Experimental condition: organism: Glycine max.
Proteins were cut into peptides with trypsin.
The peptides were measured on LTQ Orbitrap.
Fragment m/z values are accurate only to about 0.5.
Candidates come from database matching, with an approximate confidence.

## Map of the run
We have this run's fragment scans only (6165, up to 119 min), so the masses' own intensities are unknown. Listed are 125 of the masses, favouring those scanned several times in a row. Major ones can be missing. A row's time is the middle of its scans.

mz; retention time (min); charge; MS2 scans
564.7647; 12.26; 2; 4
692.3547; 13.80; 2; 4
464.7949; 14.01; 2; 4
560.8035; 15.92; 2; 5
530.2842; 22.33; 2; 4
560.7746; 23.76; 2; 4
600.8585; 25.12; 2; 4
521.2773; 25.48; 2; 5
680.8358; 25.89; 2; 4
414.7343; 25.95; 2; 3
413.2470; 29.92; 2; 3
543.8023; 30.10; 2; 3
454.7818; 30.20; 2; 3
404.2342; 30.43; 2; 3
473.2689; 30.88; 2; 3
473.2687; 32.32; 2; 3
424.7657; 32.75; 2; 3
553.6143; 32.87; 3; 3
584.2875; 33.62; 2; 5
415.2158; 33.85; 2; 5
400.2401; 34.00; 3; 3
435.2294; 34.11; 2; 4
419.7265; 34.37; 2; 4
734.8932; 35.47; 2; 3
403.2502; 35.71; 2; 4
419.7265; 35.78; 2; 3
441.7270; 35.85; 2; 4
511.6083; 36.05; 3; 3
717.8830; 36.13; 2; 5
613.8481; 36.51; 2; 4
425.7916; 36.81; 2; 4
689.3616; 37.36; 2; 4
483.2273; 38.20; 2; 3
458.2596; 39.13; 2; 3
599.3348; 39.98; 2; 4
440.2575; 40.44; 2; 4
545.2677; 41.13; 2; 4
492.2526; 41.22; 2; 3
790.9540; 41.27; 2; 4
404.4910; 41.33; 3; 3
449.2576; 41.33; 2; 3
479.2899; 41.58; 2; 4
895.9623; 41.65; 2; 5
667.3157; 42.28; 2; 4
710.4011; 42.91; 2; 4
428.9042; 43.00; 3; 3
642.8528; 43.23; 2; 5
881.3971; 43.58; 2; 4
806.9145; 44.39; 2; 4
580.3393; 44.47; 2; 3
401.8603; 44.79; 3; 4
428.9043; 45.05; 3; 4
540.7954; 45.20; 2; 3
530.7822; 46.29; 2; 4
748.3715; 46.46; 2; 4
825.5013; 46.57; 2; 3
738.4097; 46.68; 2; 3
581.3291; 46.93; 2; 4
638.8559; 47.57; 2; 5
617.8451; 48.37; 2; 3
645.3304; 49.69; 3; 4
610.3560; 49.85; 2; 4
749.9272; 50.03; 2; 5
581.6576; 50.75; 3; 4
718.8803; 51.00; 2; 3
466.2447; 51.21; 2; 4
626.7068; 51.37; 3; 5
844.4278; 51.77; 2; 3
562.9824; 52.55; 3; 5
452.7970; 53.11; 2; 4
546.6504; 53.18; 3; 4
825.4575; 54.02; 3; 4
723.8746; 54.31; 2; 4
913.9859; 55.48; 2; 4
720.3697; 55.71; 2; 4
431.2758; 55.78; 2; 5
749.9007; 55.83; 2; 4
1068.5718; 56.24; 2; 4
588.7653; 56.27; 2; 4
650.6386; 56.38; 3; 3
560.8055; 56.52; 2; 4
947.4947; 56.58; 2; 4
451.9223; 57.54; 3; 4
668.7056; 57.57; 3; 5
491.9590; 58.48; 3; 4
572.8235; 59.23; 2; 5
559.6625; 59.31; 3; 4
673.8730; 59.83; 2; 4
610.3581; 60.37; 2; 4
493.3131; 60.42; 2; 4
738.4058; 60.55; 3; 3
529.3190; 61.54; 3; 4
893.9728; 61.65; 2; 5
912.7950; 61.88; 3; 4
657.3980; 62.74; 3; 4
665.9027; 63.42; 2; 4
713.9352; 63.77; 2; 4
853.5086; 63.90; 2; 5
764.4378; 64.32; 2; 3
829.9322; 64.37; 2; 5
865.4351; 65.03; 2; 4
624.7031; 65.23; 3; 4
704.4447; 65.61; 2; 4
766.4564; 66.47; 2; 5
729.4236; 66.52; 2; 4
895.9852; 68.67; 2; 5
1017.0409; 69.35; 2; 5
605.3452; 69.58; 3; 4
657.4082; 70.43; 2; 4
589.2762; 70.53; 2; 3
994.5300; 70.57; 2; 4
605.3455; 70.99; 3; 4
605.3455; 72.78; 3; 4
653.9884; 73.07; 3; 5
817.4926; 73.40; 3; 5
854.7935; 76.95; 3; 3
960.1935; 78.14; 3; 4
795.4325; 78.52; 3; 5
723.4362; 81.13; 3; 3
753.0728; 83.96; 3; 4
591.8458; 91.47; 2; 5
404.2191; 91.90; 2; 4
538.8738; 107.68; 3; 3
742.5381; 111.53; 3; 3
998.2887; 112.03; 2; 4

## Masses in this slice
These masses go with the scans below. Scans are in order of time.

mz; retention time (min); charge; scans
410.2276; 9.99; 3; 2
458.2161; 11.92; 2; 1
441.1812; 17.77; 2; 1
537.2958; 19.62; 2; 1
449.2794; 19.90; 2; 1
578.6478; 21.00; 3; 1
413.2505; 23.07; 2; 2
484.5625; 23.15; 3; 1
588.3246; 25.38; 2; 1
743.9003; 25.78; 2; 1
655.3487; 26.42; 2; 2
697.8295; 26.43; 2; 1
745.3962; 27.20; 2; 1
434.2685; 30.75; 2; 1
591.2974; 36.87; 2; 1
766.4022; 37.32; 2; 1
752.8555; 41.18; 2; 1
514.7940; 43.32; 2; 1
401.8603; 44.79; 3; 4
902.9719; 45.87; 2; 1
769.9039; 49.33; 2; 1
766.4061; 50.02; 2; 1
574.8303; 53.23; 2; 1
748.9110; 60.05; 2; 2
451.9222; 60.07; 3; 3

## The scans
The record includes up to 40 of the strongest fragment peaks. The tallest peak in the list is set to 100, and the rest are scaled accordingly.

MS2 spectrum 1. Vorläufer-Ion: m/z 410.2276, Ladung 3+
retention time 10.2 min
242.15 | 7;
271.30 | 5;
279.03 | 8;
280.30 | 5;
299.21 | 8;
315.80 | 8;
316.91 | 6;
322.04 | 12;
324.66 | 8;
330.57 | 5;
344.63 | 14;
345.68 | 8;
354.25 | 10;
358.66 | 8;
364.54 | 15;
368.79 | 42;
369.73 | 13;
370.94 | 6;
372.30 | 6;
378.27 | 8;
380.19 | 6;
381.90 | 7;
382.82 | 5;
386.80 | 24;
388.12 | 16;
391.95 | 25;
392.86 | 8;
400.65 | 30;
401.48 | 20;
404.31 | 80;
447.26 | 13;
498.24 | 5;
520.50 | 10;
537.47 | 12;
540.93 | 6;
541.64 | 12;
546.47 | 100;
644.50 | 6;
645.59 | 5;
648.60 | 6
Interpretation: HFGSLEGLIQK (about even, 45%)
Explained peaks:
242.15 | 7 [n/a];
271.30 | 5 [n/a];
279.03 | 8 [n/a];
280.30 | 5 [n/a];
299.21 | 8 [n/a];
315.80 | 8 [n/a];
316.91 | 6 [n/a];
322.04 | 12 [n/a];
324.66 | 8 [n/a];
330.57 | 5 [n/a];
344.63 | 14 [y6²⁺];
345.68 | 8 [n/a];
354.25 | 10 [n/a];
358.66 | 8 [n/a];
364.54 | 15 [b7²⁺];
368.79 | 42 [n/a];
369.73 | 13 [n/a];
370.94 | 6 [n/a];
372.30 | 6 [n/a];
378.27 | 8 [n/a];
380.19 | 6 [n/a];
381.90 | 7 [n/a];
382.82 | 5 [n/a];
386.80 | 24 [n/a];
388.12 | 16 [y3];
391.95 | 25 [y7-H2O²⁺];
392.86 | 8 [n/a];
400.65 | 30 [y7²⁺];
401.48 | 20 [n/a];
404.31 | 80 [prec-H2O³⁺];
447.26 | 13 [n/a];
498.24 | 5 [n/a];
520.50 | 10 [n/a];
537.47 | 12 [y10-H2O²⁺];
540.93 | 6 [n/a];
541.64 | 12 [b10²⁺];
546.47 | 100 [y10²⁺];
644.50 | 6 [n/a];
645.59 | 5 [n/a];
648.60 | 6 [n/a]

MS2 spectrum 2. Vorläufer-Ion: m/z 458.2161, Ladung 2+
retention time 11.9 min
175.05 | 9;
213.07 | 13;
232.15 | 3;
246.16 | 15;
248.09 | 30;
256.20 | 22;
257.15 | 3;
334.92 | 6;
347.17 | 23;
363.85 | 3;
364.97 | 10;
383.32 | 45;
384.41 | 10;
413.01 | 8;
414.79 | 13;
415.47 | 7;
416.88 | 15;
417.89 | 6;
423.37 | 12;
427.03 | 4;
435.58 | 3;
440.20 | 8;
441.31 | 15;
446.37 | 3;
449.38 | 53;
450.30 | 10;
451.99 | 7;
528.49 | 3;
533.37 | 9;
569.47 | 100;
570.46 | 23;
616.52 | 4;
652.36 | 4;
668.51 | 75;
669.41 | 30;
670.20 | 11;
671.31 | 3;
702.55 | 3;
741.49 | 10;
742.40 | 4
Interpretation: SC(cam)VWHAR (almost certain, 99%)
Explained peaks:
175.05 | 9 [y1];
213.07 | 13 [n/a];
232.15 | 3 [n/a];
246.16 | 15 [y2];
248.09 | 30 [b2];
256.20 | 22 [n/a];
257.15 | 3 [n/a];
334.92 | 6 [y5²⁺];
347.17 | 23 [b3];
363.85 | 3 [n/a];
364.97 | 10 [n/a];
383.32 | 45 [y3];
384.41 | 10 [y3 iso1];
413.01 | 8 [n/a];
414.79 | 13 [y6²⁺];
415.47 | 7 [n/a];
416.88 | 15 [n/a];
417.89 | 6 [n/a];
423.37 | 12 [n/a];
427.03 | 4 [n/a];
435.58 | 3 [n/a];
440.20 | 8 [n/a];
441.31 | 15 [n/a];
446.37 | 3 [n/a];
449.38 | 53 [prec-H2O²⁺];
450.30 | 10 [n/a];
451.99 | 7 [n/a];
528.49 | 3 [n/a];
533.37 | 9 [b4];
569.47 | 100 [y4];
570.46 | 23 [y4 iso1];
616.52 | 4 [n/a];
652.36 | 4 [b5-H2O];
668.51 | 75 [y5];
669.41 | 30 [y5 iso1];
670.20 | 11 [n/a];
671.31 | 3 [n/a];
702.55 | 3 [n/a];
741.49 | 10 [b6];
742.40 | 4 [b6 iso1]

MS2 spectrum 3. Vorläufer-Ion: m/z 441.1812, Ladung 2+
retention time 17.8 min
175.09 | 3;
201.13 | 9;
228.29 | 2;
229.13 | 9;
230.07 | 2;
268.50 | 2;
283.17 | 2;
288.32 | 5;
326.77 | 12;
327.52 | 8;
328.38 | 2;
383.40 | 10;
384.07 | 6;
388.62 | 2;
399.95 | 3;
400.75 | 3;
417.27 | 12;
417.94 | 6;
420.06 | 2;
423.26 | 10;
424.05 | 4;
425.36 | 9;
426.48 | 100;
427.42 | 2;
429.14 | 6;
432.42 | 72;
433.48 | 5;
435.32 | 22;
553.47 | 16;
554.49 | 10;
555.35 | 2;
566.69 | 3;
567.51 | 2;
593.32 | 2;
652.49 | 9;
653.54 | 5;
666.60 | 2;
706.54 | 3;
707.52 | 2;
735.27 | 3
Interpretation: unidentified

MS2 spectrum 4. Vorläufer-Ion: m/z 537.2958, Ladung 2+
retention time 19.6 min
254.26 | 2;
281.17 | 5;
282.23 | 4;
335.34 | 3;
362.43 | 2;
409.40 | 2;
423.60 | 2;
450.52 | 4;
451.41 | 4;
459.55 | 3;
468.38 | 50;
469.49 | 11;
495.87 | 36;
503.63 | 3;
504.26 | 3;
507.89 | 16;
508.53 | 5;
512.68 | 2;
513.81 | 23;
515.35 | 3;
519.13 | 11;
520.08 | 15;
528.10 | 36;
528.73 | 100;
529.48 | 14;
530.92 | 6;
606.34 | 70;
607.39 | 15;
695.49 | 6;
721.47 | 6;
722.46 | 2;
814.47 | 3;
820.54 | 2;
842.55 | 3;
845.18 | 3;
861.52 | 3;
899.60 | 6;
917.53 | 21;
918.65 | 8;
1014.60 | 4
Interpretation: RPVDVQFGR (almost certain, 99%)
Explained peaks:
254.26 | 2 [b2];
281.17 | 5 [n/a];
282.23 | 4 [n/a];
335.34 | 3 [b3-H2O];
362.43 | 2 [n/a];
409.40 | 2 [n/a];
423.60 | 2 [n/a];
450.52 | 4 [n/a];
451.41 | 4 [b4-NH3];
459.55 | 3 [y8²⁺];
468.38 | 50 [b4];
469.49 | 11 [b4 iso1];
495.87 | 36 [n/a];
503.63 | 3 [n/a];
504.26 | 3 [n/a];
507.89 | 16 [n/a];
508.53 | 5 [n/a];
512.68 | 2 [n/a];
513.81 | 23 [n/a];
515.35 | 3 [n/a];
519.13 | 11 [n/a];
520.08 | 15 [n/a];
528.10 | 36 [n/a];
528.73 | 100 [prec-H2O²⁺];
529.48 | 14 [n/a];
530.92 | 6 [n/a];
606.34 | 70 [y5];
607.39 | 15 [y5 iso1];
695.49 | 6 [b6];
721.47 | 6 [y6];
722.46 | 2 [y6 iso1];
814.47 | 3 [a7];
820.54 | 2 [y7];
842.55 | 3 [b7];
845.18 | 3 [n/a];
861.52 | 3 [n/a];
899.60 | 6 [n/a];
917.53 | 21 [y8];
918.65 | 8 [y8 iso1];
1014.60 | 4 [n/a]

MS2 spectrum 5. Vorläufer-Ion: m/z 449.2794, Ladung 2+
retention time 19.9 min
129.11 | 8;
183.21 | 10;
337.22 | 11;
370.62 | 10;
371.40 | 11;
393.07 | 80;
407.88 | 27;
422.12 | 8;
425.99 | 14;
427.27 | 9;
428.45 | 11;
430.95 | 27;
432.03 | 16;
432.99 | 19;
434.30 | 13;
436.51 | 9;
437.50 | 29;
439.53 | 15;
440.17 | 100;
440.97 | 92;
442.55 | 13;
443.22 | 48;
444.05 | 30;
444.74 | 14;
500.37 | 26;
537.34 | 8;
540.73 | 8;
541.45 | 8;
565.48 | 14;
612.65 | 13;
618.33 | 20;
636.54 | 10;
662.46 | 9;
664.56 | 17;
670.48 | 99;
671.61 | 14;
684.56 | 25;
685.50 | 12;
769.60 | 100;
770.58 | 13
Interpretation: KVGIEVPR (more likely than not, 75%); KVLDGLPR (less likely, 10%)
More than one sequence is compatible with the scan.
Explained peaks, taking the likeliest candidate:
129.11 | 8 [n/a];
183.21 | 10 [n/a];
337.22 | 11 [n/a];
370.62 | 10 [n/a];
371.40 | 11 [y3];
393.07 | 80 [n/a];
407.88 | 27 [n/a];
422.12 | 8 [n/a];
425.99 | 14 [n/a];
427.27 | 9 [n/a];
428.45 | 11 [n/a];
430.95 | 27 [n/a];
432.03 | 16 [n/a];
432.99 | 19 [n/a];
434.30 | 13 [n/a];
436.51 | 9 [n/a];
437.50 | 29 [n/a];
439.53 | 15 [n/a];
440.17 | 100 [prec-H2O²⁺];
440.97 | 92 [n/a];
442.55 | 13 [n/a];
443.22 | 48 [n/a];
444.05 | 30 [n/a];
444.74 | 14 [n/a];
500.37 | 26 [y4];
537.34 | 8 [n/a];
540.73 | 8 [n/a];
541.45 | 8 [n/a];
565.48 | 14 [n/a];
612.65 | 13 [n/a];
618.33 | 20 [n/a];
636.54 | 10 [n/a];
662.46 | 9 [n/a];
664.56 | 17 [n/a];
670.48 | 99 [y6];
671.61 | 14 [y6 iso1];
684.56 | 25 [n/a];
685.50 | 12 [n/a];
769.60 | 100 [y7];
770.58 | 13 [y7 iso1]

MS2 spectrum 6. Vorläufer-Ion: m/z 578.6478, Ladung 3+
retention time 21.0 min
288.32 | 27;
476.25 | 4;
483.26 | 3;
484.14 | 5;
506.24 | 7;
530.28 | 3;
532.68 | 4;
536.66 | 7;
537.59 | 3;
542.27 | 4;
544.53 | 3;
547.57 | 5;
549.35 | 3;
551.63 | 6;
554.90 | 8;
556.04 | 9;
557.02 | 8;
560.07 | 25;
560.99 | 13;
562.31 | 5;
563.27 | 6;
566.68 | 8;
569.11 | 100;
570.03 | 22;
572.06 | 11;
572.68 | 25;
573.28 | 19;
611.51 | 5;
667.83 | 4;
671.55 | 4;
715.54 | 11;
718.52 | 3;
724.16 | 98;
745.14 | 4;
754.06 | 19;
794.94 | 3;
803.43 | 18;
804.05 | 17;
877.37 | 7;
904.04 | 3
Interpretation: KVATPAQAQEVHADLR (highly likely, 90%)
Explained peaks:
288.32 | 27 [y2];
476.25 | 4 [n/a];
483.26 | 3 [n/a];
484.14 | 5 [n/a];
506.24 | 7 [n/a];
530.28 | 3 [n/a];
532.68 | 4 [n/a];
536.66 | 7 [n/a];
537.59 | 3 [n/a];
542.27 | 4 [n/a];
544.53 | 3 [n/a];
547.57 | 5 [n/a];
549.35 | 3 [n/a];
551.63 | 6 [n/a];
554.90 | 8 [n/a];
556.04 | 9 [n/a];
557.02 | 8 [n/a];
560.07 | 25 [n/a];
560.99 | 13 [n/a];
562.31 | 5 [b11²⁺];
563.27 | 6 [n/a];
566.68 | 8 [n/a];
569.11 | 100 [n/a];
570.03 | 22 [n/a];
572.06 | 11 [n/a];
572.68 | 25 [prec-H2O³⁺];
573.28 | 19 [n/a];
611.51 | 5 [y5];
667.83 | 4 [y12²⁺];
671.55 | 4 [n/a];
715.54 | 11 [n/a];
718.52 | 3 [y13²⁺];
724.16 | 98 [b14²⁺];
745.14 | 4 [n/a];
754.06 | 19 [y14²⁺];
794.94 | 3 [n/a];
803.43 | 18 [y15²⁺];
804.05 | 17 [n/a];
877.37 | 7 [n/a];
904.04 | 3 [n/a]

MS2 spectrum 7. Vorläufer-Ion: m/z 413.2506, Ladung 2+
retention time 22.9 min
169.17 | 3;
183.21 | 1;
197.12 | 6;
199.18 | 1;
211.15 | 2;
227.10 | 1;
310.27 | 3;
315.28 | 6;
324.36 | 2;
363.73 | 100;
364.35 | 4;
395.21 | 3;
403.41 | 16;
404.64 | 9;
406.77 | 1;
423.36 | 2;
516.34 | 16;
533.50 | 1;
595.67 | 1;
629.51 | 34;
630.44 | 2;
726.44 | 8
Interpretation: VPLLNNR (almost certain, 99%)
Explained peaks:
169.17 | 3 [a2];
183.21 | 1 [n/a];
197.12 | 6 [b2];
199.18 | 1 [n/a];
211.15 | 2 [n/a];
227.10 | 1 [n/a];
310.27 | 3 [b3];
315.28 | 6 [y5²⁺];
324.36 | 2 [n/a];
363.73 | 100 [y6²⁺];
364.35 | 4 [n/a];
395.21 | 3 [n/a];
403.41 | 16 [y3];
404.64 | 9 [n/a];
406.77 | 1 [n/a];
423.36 | 2 [b4];
516.34 | 16 [y4];
533.50 | 1 [n/a];
595.67 | 1 [n/a];
629.51 | 34 [y5];
630.44 | 2 [y5 iso1];
726.44 | 8 [y6]

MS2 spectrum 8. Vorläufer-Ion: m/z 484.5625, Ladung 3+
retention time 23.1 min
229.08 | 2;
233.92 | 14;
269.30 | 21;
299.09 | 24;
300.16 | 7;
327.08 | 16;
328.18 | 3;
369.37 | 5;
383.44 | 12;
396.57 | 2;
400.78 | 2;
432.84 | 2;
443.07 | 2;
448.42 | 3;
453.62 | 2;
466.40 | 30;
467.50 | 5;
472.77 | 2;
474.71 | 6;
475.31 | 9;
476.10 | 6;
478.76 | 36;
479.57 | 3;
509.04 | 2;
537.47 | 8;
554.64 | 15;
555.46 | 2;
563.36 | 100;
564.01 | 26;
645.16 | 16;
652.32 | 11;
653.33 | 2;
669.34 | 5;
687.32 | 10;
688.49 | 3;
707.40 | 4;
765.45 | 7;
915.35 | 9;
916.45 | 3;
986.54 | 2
Interpretation: YYC(cam)TVIDAPGHR (almost certain, 99%)
Explained peaks:
229.08 | 2 [n/a];
233.92 | 14 [y4²⁺];
269.30 | 21 [y5²⁺];
299.09 | 24 [a2];
300.16 | 7 [n/a];
327.08 | 16 [b2 or y6²⁺];
328.18 | 3 [n/a];
369.37 | 5 [y3];
383.44 | 12 [y7²⁺];
396.57 | 2 [n/a];
400.78 | 2 [n/a];
432.84 | 2 [n/a];
443.07 | 2 [n/a];
448.42 | 3 [y4-H2O];
453.62 | 2 [n/a];
466.40 | 30 [y4];
467.50 | 5 [y4 iso1];
472.77 | 2 [n/a];
474.71 | 6 [n/a];
475.31 | 9 [n/a];
476.10 | 6 [n/a];
478.76 | 36 [prec-H2O³⁺];
479.57 | 3 [n/a];
509.04 | 2 [n/a];
537.47 | 8 [y5];
554.64 | 15 [y10-H2O²⁺ or y10-NH3²⁺];
555.46 | 2 [n/a];
563.36 | 100 [y10²⁺];
564.01 | 26 [n/a];
645.16 | 16 [y11²⁺];
652.32 | 11 [y6];
653.33 | 2 [y6 iso1];
669.34 | 5 [b5-H2O];
687.32 | 10 [b5];
688.49 | 3 [b5 iso1];
707.40 | 4 [n/a];
765.45 | 7 [y7];
915.35 | 9 [b7];
916.45 | 3 [b7 iso1];
986.54 | 2 [b8]

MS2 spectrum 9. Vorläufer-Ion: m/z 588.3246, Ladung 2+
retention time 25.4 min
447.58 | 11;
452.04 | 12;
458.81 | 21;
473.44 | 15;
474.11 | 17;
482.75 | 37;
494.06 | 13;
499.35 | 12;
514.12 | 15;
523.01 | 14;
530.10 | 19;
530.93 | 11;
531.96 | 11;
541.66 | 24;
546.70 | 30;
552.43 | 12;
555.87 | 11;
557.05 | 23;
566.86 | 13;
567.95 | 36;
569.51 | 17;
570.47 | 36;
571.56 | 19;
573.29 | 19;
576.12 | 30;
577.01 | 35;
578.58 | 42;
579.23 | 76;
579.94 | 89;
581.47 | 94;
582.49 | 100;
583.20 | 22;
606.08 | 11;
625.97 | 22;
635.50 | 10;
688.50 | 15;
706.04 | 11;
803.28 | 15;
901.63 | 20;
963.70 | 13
Interpretation: LVQEAFNVQK (highly likely, 95%)
Explained peaks:
447.58 | 11 [n/a];
452.04 | 12 [n/a];
458.81 | 21 [n/a];
473.44 | 15 [n/a];
474.11 | 17 [n/a];
482.75 | 37 [y8²⁺];
494.06 | 13 [n/a];
499.35 | 12 [n/a];
514.12 | 15 [n/a];
523.01 | 14 [n/a];
530.10 | 19 [n/a];
530.93 | 11 [n/a];
531.96 | 11 [y9²⁺];
541.66 | 24 [n/a];
546.70 | 30 [n/a];
552.43 | 12 [n/a];
555.87 | 11 [n/a];
557.05 | 23 [n/a];
566.86 | 13 [n/a];
567.95 | 36 [n/a];
569.51 | 17 [n/a];
570.47 | 36 [n/a];
571.56 | 19 [n/a];
573.29 | 19 [n/a];
576.12 | 30 [n/a];
577.01 | 35 [n/a];
578.58 | 42 [n/a];
579.23 | 76 [prec-H2O²⁺];
579.94 | 89 [n/a];
581.47 | 94 [n/a];
582.49 | 100 [n/a];
583.20 | 22 [n/a];
606.08 | 11 [n/a];
625.97 | 22 [n/a];
635.50 | 10 [y5];
688.50 | 15 [b6];
706.04 | 11 [n/a];
803.28 | 15 [n/a];
901.63 | 20 [b8];
963.70 | 13 [y8]

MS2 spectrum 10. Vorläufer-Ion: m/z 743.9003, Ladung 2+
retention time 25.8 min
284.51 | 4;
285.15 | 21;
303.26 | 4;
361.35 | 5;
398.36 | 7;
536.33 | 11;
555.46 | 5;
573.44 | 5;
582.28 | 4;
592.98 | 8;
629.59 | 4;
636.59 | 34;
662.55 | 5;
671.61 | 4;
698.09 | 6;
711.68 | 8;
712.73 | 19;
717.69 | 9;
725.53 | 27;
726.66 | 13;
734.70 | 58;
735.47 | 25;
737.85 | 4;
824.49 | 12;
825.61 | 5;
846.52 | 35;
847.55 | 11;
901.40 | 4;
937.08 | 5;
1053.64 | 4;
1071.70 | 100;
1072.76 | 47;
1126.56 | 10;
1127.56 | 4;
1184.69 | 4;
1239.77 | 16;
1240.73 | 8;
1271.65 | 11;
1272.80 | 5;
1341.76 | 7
Interpretation: SQSLPKPQMEITK (almost certain, 99%)
Explained peaks:
284.51 | 4 [n/a];
285.15 | 21 [b3-H2O];
303.26 | 4 [b3];
361.35 | 5 [y3];
398.36 | 7 [b4-H2O];
536.33 | 11 [y9²⁺];
555.46 | 5 [n/a];
573.44 | 5 [n/a];
582.28 | 4 [n/a];
592.98 | 8 [y10²⁺];
629.59 | 4 [n/a];
636.59 | 34 [y11²⁺];
662.55 | 5 [n/a];
671.61 | 4 [n/a];
698.09 | 6 [n/a];
711.68 | 8 [n/a];
712.73 | 19 [n/a];
717.69 | 9 [n/a];
725.53 | 27 [n/a];
726.66 | 13 [n/a];
734.70 | 58 [prec-H2O²⁺];
735.47 | 25 [n/a];
737.85 | 4 [n/a];
824.49 | 12 [n/a];
825.61 | 5 [n/a];
846.52 | 35 [y7];
847.55 | 11 [y7 iso1];
901.40 | 4 [n/a];
937.08 | 5 [n/a];
1053.64 | 4 [y9-H2O];
1071.70 | 100 [y9];
1072.76 | 47 [y9 iso1];
1126.56 | 10 [b10];
1127.56 | 4 [b10 iso1];
1184.69 | 4 [y10];
1239.77 | 16 [b11];
1240.73 | 8 [b11 iso1];
1271.65 | 11 [y11];
1272.80 | 5 [y11 iso1];
1341.76 | 7 [n/a]

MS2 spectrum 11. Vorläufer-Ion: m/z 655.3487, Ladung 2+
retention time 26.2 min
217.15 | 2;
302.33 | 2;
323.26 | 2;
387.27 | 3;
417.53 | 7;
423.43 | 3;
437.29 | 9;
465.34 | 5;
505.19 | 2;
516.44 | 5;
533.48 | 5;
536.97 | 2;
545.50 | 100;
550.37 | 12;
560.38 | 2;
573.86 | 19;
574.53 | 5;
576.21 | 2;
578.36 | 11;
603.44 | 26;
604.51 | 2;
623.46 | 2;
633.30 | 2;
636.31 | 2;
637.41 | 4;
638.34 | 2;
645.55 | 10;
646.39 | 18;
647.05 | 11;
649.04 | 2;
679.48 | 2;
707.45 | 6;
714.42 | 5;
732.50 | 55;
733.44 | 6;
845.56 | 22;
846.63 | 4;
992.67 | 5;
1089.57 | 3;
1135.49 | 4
Interpretation: YGPFIESVNKR (almost certain, 99%)
Explained peaks:
217.15 | 2 [n/a];
302.33 | 2 [y5²⁺];
323.26 | 2 [n/a];
387.27 | 3 [n/a];
417.53 | 7 [y3];
423.43 | 3 [y7²⁺];
437.29 | 9 [a4];
465.34 | 5 [b4];
505.19 | 2 [n/a];
516.44 | 5 [y4];
533.48 | 5 [n/a];
536.97 | 2 [n/a];
545.50 | 100 [y9²⁺];
550.37 | 12 [a5];
560.38 | 2 [b5-H2O];
573.86 | 19 [y10²⁺];
574.53 | 5 [n/a];
576.21 | 2 [n/a];
578.36 | 11 [b5];
603.44 | 26 [y5];
604.51 | 2 [y5 iso1];
623.46 | 2 [n/a];
633.30 | 2 [n/a];
636.31 | 2 [n/a];
637.41 | 4 [n/a];
638.34 | 2 [n/a];
645.55 | 10 [n/a];
646.39 | 18 [prec-H2O²⁺];
647.05 | 11 [n/a];
649.04 | 2 [n/a];
679.48 | 2 [a6];
707.45 | 6 [b6];
714.42 | 5 [y6-H2O];
732.50 | 55 [y6];
733.44 | 6 [y6 iso1];
845.56 | 22 [y7];
846.63 | 4 [y7 iso1];
992.67 | 5 [y8];
1089.57 | 3 [y9];
1135.49 | 4 [n/a]

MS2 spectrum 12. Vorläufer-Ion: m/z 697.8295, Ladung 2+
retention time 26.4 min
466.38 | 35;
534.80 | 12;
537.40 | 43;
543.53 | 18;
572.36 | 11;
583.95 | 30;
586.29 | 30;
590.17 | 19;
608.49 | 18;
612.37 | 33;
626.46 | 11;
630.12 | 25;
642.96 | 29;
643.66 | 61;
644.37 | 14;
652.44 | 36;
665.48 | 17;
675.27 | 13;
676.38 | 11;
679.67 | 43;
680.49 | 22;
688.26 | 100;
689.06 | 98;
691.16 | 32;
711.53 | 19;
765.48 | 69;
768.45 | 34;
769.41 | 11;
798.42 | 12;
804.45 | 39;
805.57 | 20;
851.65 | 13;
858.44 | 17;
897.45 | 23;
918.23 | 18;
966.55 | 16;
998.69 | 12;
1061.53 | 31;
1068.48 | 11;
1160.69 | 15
Against scan 8, the neutral mass is about 57.02 Da lighter. Recurring here: that scan's y4, y5, y6 and y7. Moved by the same mass, divided by the ion's charge: scan 8's b7 to 858.44, y10²⁺ to 534.80.
Interpretation: YYCTVIDAPGHR (highly likely, 90%)
Explained peaks:
466.38 | 35 [y4];
534.80 | 12 [y10²⁺];
537.40 | 43 [y5];
543.53 | 18 [n/a];
572.36 | 11 [n/a];
583.95 | 30 [n/a];
586.29 | 30 [n/a];
590.17 | 19 [n/a];
608.49 | 18 [n/a];
612.37 | 33 [b5-H2O];
626.46 | 11 [n/a];
630.12 | 25 [n/a];
642.96 | 29 [n/a];
643.66 | 61 [n/a];
644.37 | 14 [n/a];
652.44 | 36 [y6];
665.48 | 17 [n/a];
675.27 | 13 [n/a];
676.38 | 11 [n/a];
679.67 | 43 [n/a];
680.49 | 22 [n/a];
688.26 | 100 [n/a];
689.06 | 98 [n/a];
691.16 | 32 [n/a];
711.53 | 19 [n/a];
765.48 | 69 [y7];
768.45 | 34 [n/a];
769.41 | 11 [n/a];
798.42 | 12 [n/a];
804.45 | 39 [n/a];
805.57 | 20 [n/a];
851.65 | 13 [n/a];
858.44 | 17 [b7];
897.45 | 23 [n/a];
918.23 | 18 [n/a];
966.55 | 16 [n/a];
998.69 | 12 [n/a];
1061.53 | 31 [n/a];
1068.48 | 11 [y10];
1160.69 | 15 [n/a]

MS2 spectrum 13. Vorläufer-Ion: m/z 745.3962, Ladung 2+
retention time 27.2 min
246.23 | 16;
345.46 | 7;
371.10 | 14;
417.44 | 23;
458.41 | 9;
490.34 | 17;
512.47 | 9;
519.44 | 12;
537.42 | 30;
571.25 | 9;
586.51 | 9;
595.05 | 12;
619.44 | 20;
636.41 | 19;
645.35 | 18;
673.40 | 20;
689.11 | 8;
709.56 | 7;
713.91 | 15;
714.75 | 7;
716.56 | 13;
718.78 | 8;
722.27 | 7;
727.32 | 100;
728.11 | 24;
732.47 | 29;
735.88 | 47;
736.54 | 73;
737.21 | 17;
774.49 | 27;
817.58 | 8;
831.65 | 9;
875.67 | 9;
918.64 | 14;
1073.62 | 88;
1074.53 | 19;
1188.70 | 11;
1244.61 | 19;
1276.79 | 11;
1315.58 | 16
Interpretation: LSTDPTTTSQLVAR (almost certain, 99%)
Explained peaks:
246.23 | 16 [y2];
345.46 | 7 [y3];
371.10 | 14 [n/a];
417.44 | 23 [b4];
458.41 | 9 [y4];
490.34 | 17 [n/a];
512.47 | 9 [n/a];
519.44 | 12 [n/a];
537.42 | 30 [y10²⁺];
571.25 | 9 [n/a];
586.51 | 9 [y5];
595.05 | 12 [y11²⁺];
619.44 | 20 [n/a];
636.41 | 19 [y12-H2O²⁺];
645.35 | 18 [y12²⁺];
673.40 | 20 [y6];
689.11 | 8 [y13²⁺];
709.56 | 7 [n/a];
713.91 | 15 [n/a];
714.75 | 7 [n/a];
716.56 | 13 [b7];
718.78 | 8 [n/a];
722.27 | 7 [n/a];
727.32 | 100 [n/a];
728.11 | 24 [n/a];
732.47 | 29 [n/a];
735.88 | 47 [n/a];
736.54 | 73 [prec-H2O²⁺];
737.21 | 17 [n/a];
774.49 | 27 [y7];
817.58 | 8 [b8];
831.65 | 9 [n/a];
875.67 | 9 [y8];
918.64 | 14 [n/a];
1073.62 | 88 [y10];
1074.53 | 19 [y10 iso1];
1188.70 | 11 [y11];
1244.61 | 19 [b12];
1276.79 | 11 [n/a];
1315.58 | 16 [b13]

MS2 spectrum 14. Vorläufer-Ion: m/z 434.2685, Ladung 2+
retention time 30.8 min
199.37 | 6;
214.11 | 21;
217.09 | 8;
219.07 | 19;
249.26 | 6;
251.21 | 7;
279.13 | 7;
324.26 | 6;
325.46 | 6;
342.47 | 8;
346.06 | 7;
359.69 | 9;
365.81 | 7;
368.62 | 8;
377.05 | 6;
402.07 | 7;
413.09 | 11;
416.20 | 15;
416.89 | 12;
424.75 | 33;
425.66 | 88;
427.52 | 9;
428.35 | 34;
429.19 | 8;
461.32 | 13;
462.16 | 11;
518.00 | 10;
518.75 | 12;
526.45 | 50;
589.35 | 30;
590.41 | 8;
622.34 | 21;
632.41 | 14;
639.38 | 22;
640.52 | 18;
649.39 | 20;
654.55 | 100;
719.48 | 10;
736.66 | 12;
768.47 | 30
Interpretation: VNKPPISL (about even, 50%); VNKPPLSL (about even, 50%)
Mass alone cannot separate the I and L versions.
Explained peaks, taking the likeliest candidate:
199.37 | 6 [n/a];
214.11 | 21 [b2];
217.09 | 8 [n/a];
219.07 | 19 [y2];
249.26 | 6 [n/a];
251.21 | 7 [n/a];
279.13 | 7 [n/a];
324.26 | 6 [b3-H2O];
325.46 | 6 [n/a];
342.47 | 8 [b3];
346.06 | 7 [n/a];
359.69 | 9 [n/a];
365.81 | 7 [n/a];
368.62 | 8 [n/a];
377.05 | 6 [n/a];
402.07 | 7 [n/a];
413.09 | 11 [n/a];
416.20 | 15 [n/a];
416.89 | 12 [n/a];
424.75 | 33 [n/a];
425.66 | 88 [prec-H2O²⁺];
427.52 | 9 [n/a];
428.35 | 34 [n/a];
429.19 | 8 [n/a];
461.32 | 13 [n/a];
462.16 | 11 [n/a];
518.00 | 10 [n/a];
518.75 | 12 [n/a];
526.45 | 50 [y5];
589.35 | 30 [n/a];
590.41 | 8 [n/a];
622.34 | 21 [n/a];
632.41 | 14 [b6-NH3];
639.38 | 22 [n/a];
640.52 | 18 [n/a];
649.39 | 20 [b6];
654.55 | 100 [y6];
719.48 | 10 [b7-NH3];
736.66 | 12 [n/a];
768.47 | 30 [y7]

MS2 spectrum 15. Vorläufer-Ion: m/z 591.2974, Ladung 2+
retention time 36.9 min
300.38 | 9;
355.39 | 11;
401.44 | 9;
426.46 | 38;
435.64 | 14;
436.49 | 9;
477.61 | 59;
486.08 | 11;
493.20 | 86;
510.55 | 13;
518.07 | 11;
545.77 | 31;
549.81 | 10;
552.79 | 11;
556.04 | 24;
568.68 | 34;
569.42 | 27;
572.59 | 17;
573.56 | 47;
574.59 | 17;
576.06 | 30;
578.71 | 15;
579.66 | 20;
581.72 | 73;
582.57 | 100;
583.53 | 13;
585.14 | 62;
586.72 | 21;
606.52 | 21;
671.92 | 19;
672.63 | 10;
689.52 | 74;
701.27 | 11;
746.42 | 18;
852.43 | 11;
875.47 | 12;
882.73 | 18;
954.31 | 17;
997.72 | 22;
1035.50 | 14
Interpretation: ALDYLLGEC(cam)K (almost certain, 99%)
Explained peaks:
300.38 | 9 [b3];
355.39 | 11 [n/a];
401.44 | 9 [n/a];
426.46 | 38 [n/a];
435.64 | 14 [n/a];
436.49 | 9 [n/a];
477.61 | 59 [n/a];
486.08 | 11 [n/a];
493.20 | 86 [y4];
510.55 | 13 [n/a];
518.07 | 11 [n/a];
545.77 | 31 [n/a];
549.81 | 10 [n/a];
552.79 | 11 [n/a];
556.04 | 24 [y9²⁺];
568.68 | 34 [n/a];
569.42 | 27 [n/a];
572.59 | 17 [n/a];
573.56 | 47 [n/a];
574.59 | 17 [n/a];
576.06 | 30 [n/a];
578.71 | 15 [n/a];
579.66 | 20 [n/a];
581.72 | 73 [n/a];
582.57 | 100 [prec-H2O²⁺];
583.53 | 13 [n/a];
585.14 | 62 [n/a];
586.72 | 21 [n/a];
606.52 | 21 [y5];
671.92 | 19 [n/a];
672.63 | 10 [n/a];
689.52 | 74 [b6];
701.27 | 11 [n/a];
746.42 | 18 [b7];
852.43 | 11 [n/a];
875.47 | 12 [b8];
882.73 | 18 [y7];
954.31 | 17 [n/a];
997.72 | 22 [y8];
1035.50 | 14 [b9]

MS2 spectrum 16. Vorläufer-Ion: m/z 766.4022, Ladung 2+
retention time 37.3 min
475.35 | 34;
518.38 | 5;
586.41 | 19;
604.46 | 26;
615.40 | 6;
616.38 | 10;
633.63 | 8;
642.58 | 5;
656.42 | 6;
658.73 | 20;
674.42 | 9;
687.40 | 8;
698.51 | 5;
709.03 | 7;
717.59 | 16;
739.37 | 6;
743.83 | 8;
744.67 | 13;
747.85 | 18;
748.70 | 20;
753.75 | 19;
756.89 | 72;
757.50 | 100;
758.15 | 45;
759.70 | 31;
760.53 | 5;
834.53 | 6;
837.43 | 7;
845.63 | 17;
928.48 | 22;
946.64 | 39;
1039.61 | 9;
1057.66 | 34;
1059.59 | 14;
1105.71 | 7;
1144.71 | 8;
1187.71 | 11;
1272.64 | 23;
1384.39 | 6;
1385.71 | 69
Interpretation: DTQQLTQIESQLK (almost certain, 99%)
Explained peaks:
475.35 | 34 [y4];
518.38 | 5 [n/a];
586.41 | 19 [b5];
604.46 | 26 [y5];
615.40 | 6 [n/a];
616.38 | 10 [n/a];
633.63 | 8 [n/a];
642.58 | 5 [n/a];
656.42 | 6 [n/a];
658.73 | 20 [y11²⁺];
674.42 | 9 [n/a];
687.40 | 8 [b6];
698.51 | 5 [n/a];
709.03 | 7 [y12²⁺];
717.59 | 16 [y6];
739.37 | 6 [n/a];
743.83 | 8 [n/a];
744.67 | 13 [n/a];
747.85 | 18 [n/a];
748.70 | 20 [n/a];
753.75 | 19 [n/a];
756.89 | 72 [n/a];
757.50 | 100 [prec-H2O²⁺];
758.15 | 45 [n/a];
759.70 | 31 [n/a];
760.53 | 5 [n/a];
834.53 | 6 [n/a];
837.43 | 7 [n/a];
845.63 | 17 [y7];
928.48 | 22 [b8];
946.64 | 39 [y8];
1039.61 | 9 [b9-H2O];
1057.66 | 34 [b9];
1059.59 | 14 [y9];
1105.71 | 7 [n/a];
1144.71 | 8 [b10];
1187.71 | 11 [y10];
1272.64 | 23 [b11];
1384.39 | 6 [n/a];
1385.71 | 69 [b12]

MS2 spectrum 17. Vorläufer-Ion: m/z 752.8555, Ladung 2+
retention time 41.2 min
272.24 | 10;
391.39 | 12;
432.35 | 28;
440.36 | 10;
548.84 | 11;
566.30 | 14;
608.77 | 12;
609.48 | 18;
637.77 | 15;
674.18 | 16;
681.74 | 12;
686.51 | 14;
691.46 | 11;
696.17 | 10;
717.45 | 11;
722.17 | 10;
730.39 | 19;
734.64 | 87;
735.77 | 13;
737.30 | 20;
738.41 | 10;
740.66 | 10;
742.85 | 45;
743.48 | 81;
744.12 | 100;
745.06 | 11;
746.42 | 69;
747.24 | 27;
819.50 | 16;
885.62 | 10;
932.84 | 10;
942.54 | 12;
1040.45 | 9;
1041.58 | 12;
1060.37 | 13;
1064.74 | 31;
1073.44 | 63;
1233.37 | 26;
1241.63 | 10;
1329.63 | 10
Interpretation: (pyro)-QYVAQLQQMC(cam)PR (almost certain, 99%)
Explained peaks:
272.24 | 10 [y2];
391.39 | 12 [n/a];
432.35 | 28 [y3];
440.36 | 10 [n/a];
548.84 | 11 [n/a];
566.30 | 14 [y9²⁺];
608.77 | 12 [n/a];
609.48 | 18 [n/a];
637.77 | 15 [n/a];
674.18 | 16 [n/a];
681.74 | 12 [n/a];
686.51 | 14 [b6];
691.46 | 11 [y5];
696.17 | 10 [n/a];
717.45 | 11 [n/a];
722.17 | 10 [n/a];
730.39 | 19 [n/a];
734.64 | 87 [n/a];
735.77 | 13 [n/a];
737.30 | 20 [n/a];
738.41 | 10 [n/a];
740.66 | 10 [n/a];
742.85 | 45 [n/a];
743.48 | 81 [n/a];
744.12 | 100 [prec-H2O²⁺];
745.06 | 11 [n/a];
746.42 | 69 [n/a];
747.24 | 27 [n/a];
819.50 | 16 [y6];
885.62 | 10 [n/a];
932.84 | 10 [n/a];
942.54 | 12 [b8];
1040.45 | 9 [n/a];
1041.58 | 12 [n/a];
1060.37 | 13 [y8];
1064.74 | 31 [n/a];
1073.44 | 63 [b9];
1233.37 | 26 [b10];
1241.63 | 10 [n/a];
1329.63 | 10 [n/a]

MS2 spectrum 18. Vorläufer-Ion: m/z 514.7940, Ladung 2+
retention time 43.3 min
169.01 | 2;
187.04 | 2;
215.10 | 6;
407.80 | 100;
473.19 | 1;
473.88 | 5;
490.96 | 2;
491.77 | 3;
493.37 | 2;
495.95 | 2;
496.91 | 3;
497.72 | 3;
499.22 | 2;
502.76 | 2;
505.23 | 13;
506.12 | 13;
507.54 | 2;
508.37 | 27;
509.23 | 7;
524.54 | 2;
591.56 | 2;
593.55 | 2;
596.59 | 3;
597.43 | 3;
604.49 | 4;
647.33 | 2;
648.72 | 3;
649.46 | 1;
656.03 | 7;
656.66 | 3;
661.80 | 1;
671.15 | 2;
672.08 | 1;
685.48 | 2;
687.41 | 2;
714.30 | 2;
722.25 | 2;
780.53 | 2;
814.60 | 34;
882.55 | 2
Interpretation: VDPLVNLMK (more likely than not, 70%)
Explained peaks:
169.01 | 2 [n/a];
187.04 | 2 [n/a];
215.10 | 6 [b2];
407.80 | 100 [y7²⁺];
473.19 | 1 [n/a];
473.88 | 5 [n/a];
490.96 | 2 [n/a];
491.77 | 3 [n/a];
493.37 | 2 [n/a];
495.95 | 2 [n/a];
496.91 | 3 [n/a];
497.72 | 3 [n/a];
499.22 | 2 [n/a];
502.76 | 2 [n/a];
505.23 | 13 [y4];
506.12 | 13 [prec-H2O²⁺];
507.54 | 2 [n/a];
508.37 | 27 [n/a];
509.23 | 7 [n/a];
524.54 | 2 [n/a];
591.56 | 2 [n/a];
593.55 | 2 [n/a];
596.59 | 3 [n/a];
597.43 | 3 [n/a];
604.49 | 4 [y5];
647.33 | 2 [n/a];
648.72 | 3 [n/a];
649.46 | 1 [n/a];
656.03 | 7 [n/a];
656.66 | 3 [n/a];
661.80 | 1 [n/a];
671.15 | 2 [n/a];
672.08 | 1 [n/a];
685.48 | 2 [n/a];
687.41 | 2 [n/a];
714.30 | 2 [n/a];
722.25 | 2 [n/a];
780.53 | 2 [n/a];
814.60 | 34 [y7];
882.55 | 2 [b8]

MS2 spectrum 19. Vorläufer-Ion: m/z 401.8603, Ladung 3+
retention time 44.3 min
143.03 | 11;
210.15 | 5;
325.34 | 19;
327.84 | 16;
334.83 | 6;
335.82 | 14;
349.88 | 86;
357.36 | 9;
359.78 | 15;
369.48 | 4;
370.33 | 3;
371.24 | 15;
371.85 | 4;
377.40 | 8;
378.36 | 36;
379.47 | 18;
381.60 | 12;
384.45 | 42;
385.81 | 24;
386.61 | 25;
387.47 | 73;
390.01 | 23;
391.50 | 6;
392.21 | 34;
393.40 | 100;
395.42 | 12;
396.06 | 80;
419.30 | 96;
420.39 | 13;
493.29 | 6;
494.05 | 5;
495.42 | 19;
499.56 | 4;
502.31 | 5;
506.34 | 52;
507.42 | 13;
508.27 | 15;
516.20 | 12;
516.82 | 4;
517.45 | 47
Interpretation: not identified

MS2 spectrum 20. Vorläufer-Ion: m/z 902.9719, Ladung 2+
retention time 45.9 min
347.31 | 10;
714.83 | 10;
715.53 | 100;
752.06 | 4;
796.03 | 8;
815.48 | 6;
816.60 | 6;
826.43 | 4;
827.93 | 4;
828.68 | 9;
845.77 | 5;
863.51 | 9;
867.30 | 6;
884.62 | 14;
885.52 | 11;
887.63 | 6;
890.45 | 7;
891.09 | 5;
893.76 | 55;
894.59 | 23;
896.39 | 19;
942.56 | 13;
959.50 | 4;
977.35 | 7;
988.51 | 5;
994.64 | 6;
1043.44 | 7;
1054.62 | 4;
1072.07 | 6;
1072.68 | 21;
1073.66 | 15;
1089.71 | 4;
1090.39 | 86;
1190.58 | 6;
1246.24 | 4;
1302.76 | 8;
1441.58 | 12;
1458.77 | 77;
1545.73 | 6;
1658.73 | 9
Interpretation: TILSSETMNIPDGVSIK (almost certain, 99%)
Explained peaks:
347.31 | 10 [y3];
714.83 | 10 [n/a];
715.53 | 100 [y7];
752.06 | 4 [n/a];
796.03 | 8 [y15²⁺];
815.48 | 6 [n/a];
816.60 | 6 [n/a];
826.43 | 4 [n/a];
827.93 | 4 [n/a];
828.68 | 9 [y8];
845.77 | 5 [n/a];
863.51 | 9 [b8];
867.30 | 6 [n/a];
884.62 | 14 [n/a];
885.52 | 11 [n/a];
887.63 | 6 [n/a];
890.45 | 7 [n/a];
891.09 | 5 [n/a];
893.76 | 55 [prec-H2O²⁺];
894.59 | 23 [n/a];
896.39 | 19 [n/a];
942.56 | 13 [y9];
959.50 | 4 [b9-H2O];
977.35 | 7 [b9];
988.51 | 5 [n/a];
994.64 | 6 [n/a];
1043.44 | 7 [n/a];
1054.62 | 4 [n/a];
1072.07 | 6 [n/a];
1072.68 | 21 [b10-H2O];
1073.66 | 15 [n/a];
1089.71 | 4 [n/a];
1090.39 | 86 [b10];
1190.58 | 6 [n/a];
1246.24 | 4 [n/a];
1302.76 | 8 [b12];
1441.58 | 12 [b14-NH3];
1458.77 | 77 [b14];
1545.73 | 6 [b15];
1658.73 | 9 [b16]

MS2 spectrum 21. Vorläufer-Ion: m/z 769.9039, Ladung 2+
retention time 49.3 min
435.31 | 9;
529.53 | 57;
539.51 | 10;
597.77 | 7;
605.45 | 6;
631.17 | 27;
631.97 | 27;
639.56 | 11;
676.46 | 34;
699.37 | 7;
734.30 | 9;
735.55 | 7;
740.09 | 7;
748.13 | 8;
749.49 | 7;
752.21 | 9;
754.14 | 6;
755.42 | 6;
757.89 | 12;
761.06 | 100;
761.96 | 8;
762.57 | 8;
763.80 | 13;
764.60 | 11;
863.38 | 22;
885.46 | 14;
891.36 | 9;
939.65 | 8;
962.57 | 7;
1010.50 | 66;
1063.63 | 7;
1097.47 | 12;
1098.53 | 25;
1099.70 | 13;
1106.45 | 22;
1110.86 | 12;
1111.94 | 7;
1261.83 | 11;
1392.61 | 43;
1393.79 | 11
Interpretation: AFSAVTASQFPWVK (almost certain, 99%)
Explained peaks:
435.31 | 9 [n/a];
529.53 | 57 [y4];
539.51 | 10 [n/a];
597.77 | 7 [n/a];
605.45 | 6 [n/a];
631.17 | 27 [n/a];
631.97 | 27 [n/a];
639.56 | 11 [n/a];
676.46 | 34 [y5];
699.37 | 7 [n/a];
734.30 | 9 [y13²⁺];
735.55 | 7 [n/a];
740.09 | 7 [n/a];
748.13 | 8 [n/a];
749.49 | 7 [n/a];
752.21 | 9 [n/a];
754.14 | 6 [n/a];
755.42 | 6 [n/a];
757.89 | 12 [n/a];
761.06 | 100 [prec-H2O²⁺];
761.96 | 8 [n/a];
762.57 | 8 [n/a];
763.80 | 13 [n/a];
764.60 | 11 [n/a];
863.38 | 22 [b9];
885.46 | 14 [n/a];
891.36 | 9 [y7];
939.65 | 8 [n/a];
962.57 | 7 [y8];
1010.50 | 66 [b10];
1063.63 | 7 [y9];
1097.47 | 12 [n/a];
1098.53 | 25 [n/a];
1099.70 | 13 [n/a];
1106.45 | 22 [n/a];
1110.86 | 12 [n/a];
1111.94 | 7 [n/a];
1261.83 | 11 [n/a];
1392.61 | 43 [b13];
1393.79 | 11 [b13 iso1]

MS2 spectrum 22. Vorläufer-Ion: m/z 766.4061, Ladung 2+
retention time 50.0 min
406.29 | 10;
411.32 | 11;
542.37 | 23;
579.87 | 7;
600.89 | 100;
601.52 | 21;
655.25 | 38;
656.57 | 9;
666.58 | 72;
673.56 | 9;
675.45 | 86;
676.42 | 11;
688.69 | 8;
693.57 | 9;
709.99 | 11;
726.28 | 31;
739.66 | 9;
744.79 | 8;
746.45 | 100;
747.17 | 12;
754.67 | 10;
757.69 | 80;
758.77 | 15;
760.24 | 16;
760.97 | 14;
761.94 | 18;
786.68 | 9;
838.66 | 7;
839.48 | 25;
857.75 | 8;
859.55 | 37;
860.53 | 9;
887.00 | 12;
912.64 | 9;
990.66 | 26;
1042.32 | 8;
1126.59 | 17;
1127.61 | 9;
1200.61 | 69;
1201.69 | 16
Interpretation: ISMPIMIAPTAMQK (almost certain, 98%)
Explained peaks:
406.29 | 10 [y3];
411.32 | 11 [b4-H2O];
542.37 | 23 [b5];
579.87 | 7 [n/a];
600.89 | 100 [y11²⁺];
601.52 | 21 [n/a];
655.25 | 38 [n/a];
656.57 | 9 [n/a];
666.58 | 72 [y12²⁺];
673.56 | 9 [b6];
675.45 | 86 [y6];
676.42 | 11 [y6 iso1];
688.69 | 8 [n/a];
693.57 | 9 [n/a];
709.99 | 11 [y13²⁺];
726.28 | 31 [n/a];
739.66 | 9 [n/a];
744.79 | 8 [n/a];
746.45 | 100 [y7];
747.17 | 12 [n/a];
754.67 | 10 [n/a];
757.69 | 80 [prec-H2O²⁺];
758.77 | 15 [n/a];
760.24 | 16 [n/a];
760.97 | 14 [n/a];
761.94 | 18 [n/a];
786.68 | 9 [n/a];
838.66 | 7 [n/a];
839.48 | 25 [b8-H2O];
857.75 | 8 [n/a];
859.55 | 37 [y8];
860.53 | 9 [y8 iso1];
887.00 | 12 [n/a];
912.64 | 9 [n/a];
990.66 | 26 [y9];
1042.32 | 8 [n/a];
1126.59 | 17 [b11];
1127.61 | 9 [b11 iso1];
1200.61 | 69 [y11];
1201.69 | 16 [y11 iso1]

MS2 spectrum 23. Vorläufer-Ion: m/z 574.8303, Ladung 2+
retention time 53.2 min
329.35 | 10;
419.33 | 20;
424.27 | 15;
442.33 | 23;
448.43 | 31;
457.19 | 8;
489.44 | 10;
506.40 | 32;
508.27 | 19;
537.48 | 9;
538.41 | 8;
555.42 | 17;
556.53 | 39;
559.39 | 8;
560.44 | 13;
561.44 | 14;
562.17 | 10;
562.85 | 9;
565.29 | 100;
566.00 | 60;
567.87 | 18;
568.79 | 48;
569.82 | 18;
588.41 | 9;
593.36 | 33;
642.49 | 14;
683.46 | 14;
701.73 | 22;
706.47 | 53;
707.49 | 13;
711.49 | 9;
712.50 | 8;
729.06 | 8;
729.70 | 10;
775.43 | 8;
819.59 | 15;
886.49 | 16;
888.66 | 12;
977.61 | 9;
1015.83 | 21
Interpretation: GIGTIISSPFR at M+1 (highly likely, 85%); FILTLLGKED (less likely, 10%)
More than one sequence is compatible with the scan.
Explained peaks, taking the likeliest candidate:
329.35 | 10 [b4];
419.33 | 20 [y3];
424.27 | 15 [b5-H2O];
442.33 | 23 [b5];
448.43 | 31 [n/a];
457.19 | 8 [n/a];
489.44 | 10 [n/a];
506.40 | 32 [y4];
508.27 | 19 [n/a];
537.48 | 9 [n/a];
538.41 | 8 [n/a];
555.42 | 17 [b6];
556.53 | 39 [n/a];
559.39 | 8 [n/a];
560.44 | 13 [n/a];
561.44 | 14 [n/a];
562.17 | 10 [n/a];
562.85 | 9 [n/a];
565.29 | 100 [prec-H2O²⁺];
566.00 | 60 [n/a];
567.87 | 18 [n/a];
568.79 | 48 [n/a];
569.82 | 18 [n/a];
588.41 | 9 [n/a];
593.36 | 33 [y5];
642.49 | 14 [b7];
683.46 | 14 [n/a];
701.73 | 22 [n/a];
706.47 | 53 [y6];
707.49 | 13 [y6 iso1];
711.49 | 9 [b8-H2O];
712.50 | 8 [n/a];
729.06 | 8 [n/a];
729.70 | 10 [n/a];
775.43 | 8 [n/a];
819.59 | 15 [y7];
886.49 | 16 [n/a];
888.66 | 12 [n/a];
977.61 | 9 [y9];
1015.83 | 21 [n/a]

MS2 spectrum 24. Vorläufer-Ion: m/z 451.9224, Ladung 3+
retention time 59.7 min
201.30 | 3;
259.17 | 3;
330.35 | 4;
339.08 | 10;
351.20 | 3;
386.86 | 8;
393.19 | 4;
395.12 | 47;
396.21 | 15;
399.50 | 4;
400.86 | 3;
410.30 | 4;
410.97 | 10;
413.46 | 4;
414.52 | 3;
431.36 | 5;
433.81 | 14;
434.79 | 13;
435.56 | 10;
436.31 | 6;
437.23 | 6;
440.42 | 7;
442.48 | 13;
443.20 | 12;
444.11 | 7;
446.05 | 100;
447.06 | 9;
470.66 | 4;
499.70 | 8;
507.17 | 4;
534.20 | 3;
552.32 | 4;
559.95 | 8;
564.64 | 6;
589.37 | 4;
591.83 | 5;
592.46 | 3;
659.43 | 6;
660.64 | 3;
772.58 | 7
Interpretation: ESLHPLLEFLR (highly likely, 95%)
Explained peaks:
201.30 | 3 [n/a];
259.17 | 3 [n/a];
330.35 | 4 [n/a];
339.08 | 10 [n/a];
351.20 | 3 [n/a];
386.86 | 8 [b7-H2O²⁺ or y6-H2O²⁺];
393.19 | 4 [n/a];
395.12 | 47 [n/a];
396.21 | 15 [n/a];
399.50 | 4 [n/a];
400.86 | 3 [n/a];
410.30 | 4 [n/a];
410.97 | 10 [n/a];
413.46 | 4 [n/a];
414.52 | 3 [n/a];
431.36 | 5 [n/a];
433.81 | 14 [n/a];
434.79 | 13 [n/a];
435.56 | 10 [n/a];
436.31 | 6 [n/a];
437.23 | 6 [n/a];
440.42 | 7 [n/a];
442.48 | 13 [n/a];
443.20 | 12 [n/a];
444.11 | 7 [n/a];
446.05 | 100 [prec-H2O³⁺];
447.06 | 9 [n/a];
470.66 | 4 [n/a];
499.70 | 8 [n/a];
507.17 | 4 [n/a];
534.20 | 3 [b9²⁺];
552.32 | 4 [n/a];
559.95 | 8 [n/a];
564.64 | 6 [n/a];
589.37 | 4 [n/a];
591.83 | 5 [n/a];
592.46 | 3 [n/a];
659.43 | 6 [n/a];
660.64 | 3 [n/a];
772.58 | 7 [n/a]

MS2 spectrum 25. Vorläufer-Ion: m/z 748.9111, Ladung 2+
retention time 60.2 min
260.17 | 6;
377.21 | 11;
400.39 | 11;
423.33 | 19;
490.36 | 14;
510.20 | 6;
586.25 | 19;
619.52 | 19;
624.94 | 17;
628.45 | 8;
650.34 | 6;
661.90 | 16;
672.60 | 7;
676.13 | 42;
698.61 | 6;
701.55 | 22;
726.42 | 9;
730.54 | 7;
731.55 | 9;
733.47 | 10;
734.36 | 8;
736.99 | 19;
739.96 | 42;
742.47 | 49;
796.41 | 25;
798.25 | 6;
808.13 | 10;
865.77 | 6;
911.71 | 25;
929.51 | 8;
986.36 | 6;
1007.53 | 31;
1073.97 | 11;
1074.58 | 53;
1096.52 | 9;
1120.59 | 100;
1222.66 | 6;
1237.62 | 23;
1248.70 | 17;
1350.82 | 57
Interpretation: TFKLPNPLYYIQ (almost certain, 99%)
Explained peaks:
260.17 | 6 [y2];
377.21 | 11 [b3];
400.39 | 11 [n/a];
423.33 | 19 [y3];
490.36 | 14 [b4];
510.20 | 6 [n/a];
586.25 | 19 [y4];
619.52 | 19 [b10²⁺];
624.94 | 17 [y10²⁺];
628.45 | 8 [n/a];
650.34 | 6 [n/a];
661.90 | 16 [n/a];
672.60 | 7 [n/a];
676.13 | 42 [b11²⁺];
698.61 | 6 [y11²⁺];
701.55 | 22 [b6];
726.42 | 9 [n/a];
730.54 | 7 [n/a];
731.55 | 9 [n/a];
733.47 | 10 [n/a];
734.36 | 8 [n/a];
736.99 | 19 [n/a];
739.96 | 42 [prec-H2O²⁺];
742.47 | 49 [n/a];
796.41 | 25 [y6];
798.25 | 6 [n/a];
808.13 | 10 [n/a];
865.77 | 6 [n/a];
911.71 | 25 [n/a];
929.51 | 8 [n/a];
986.36 | 6 [n/a];
1007.53 | 31 [y8];
1073.97 | 11 [n/a];
1074.58 | 53 [b9];
1096.52 | 9 [n/a];
1120.59 | 100 [y9];
1222.66 | 6 [n/a];
1237.62 | 23 [b10];
1248.70 | 17 [y10];
1350.82 | 57 [b11]

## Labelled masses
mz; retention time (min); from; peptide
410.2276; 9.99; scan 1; HFGSLEGLIQK (only a guess)
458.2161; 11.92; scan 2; SC(cam)VWHAR
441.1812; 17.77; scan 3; unknown
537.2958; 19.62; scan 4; RPVDVQFGR
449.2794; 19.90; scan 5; KVGIEVPR (uncertain)
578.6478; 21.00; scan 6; KVATPAQAQEVHADLR
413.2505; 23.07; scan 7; VPLLNNR
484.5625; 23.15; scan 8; YYC(cam)TVIDAPGHR
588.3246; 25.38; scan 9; LVQEAFNVQK
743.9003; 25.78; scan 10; SQSLPKPQMEITK
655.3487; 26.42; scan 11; YGPFIESVNKR
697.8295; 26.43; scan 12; YYCTVIDAPGHR
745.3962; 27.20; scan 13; LSTDPTTTSQLVAR
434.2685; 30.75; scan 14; VNKPPISL (I or L uncertain)
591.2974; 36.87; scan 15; ALDYLLGEC(cam)K
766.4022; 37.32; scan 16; DTQQLTQIESQLK
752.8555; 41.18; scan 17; (pyro)-QYVAQLQQMC(cam)PR
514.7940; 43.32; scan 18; VDPLVNLMK (uncertain)
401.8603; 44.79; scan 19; unknown
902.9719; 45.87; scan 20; TILSSETMNIPDGVSIK
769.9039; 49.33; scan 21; AFSAVTASQFPWVK
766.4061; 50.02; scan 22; ISMPIMIAPTAMQK
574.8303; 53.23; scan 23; GIGTIISSPFR at M+1
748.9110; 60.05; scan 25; TFKLPNPLYYIQ
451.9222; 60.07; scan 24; ESLHPLLEFLR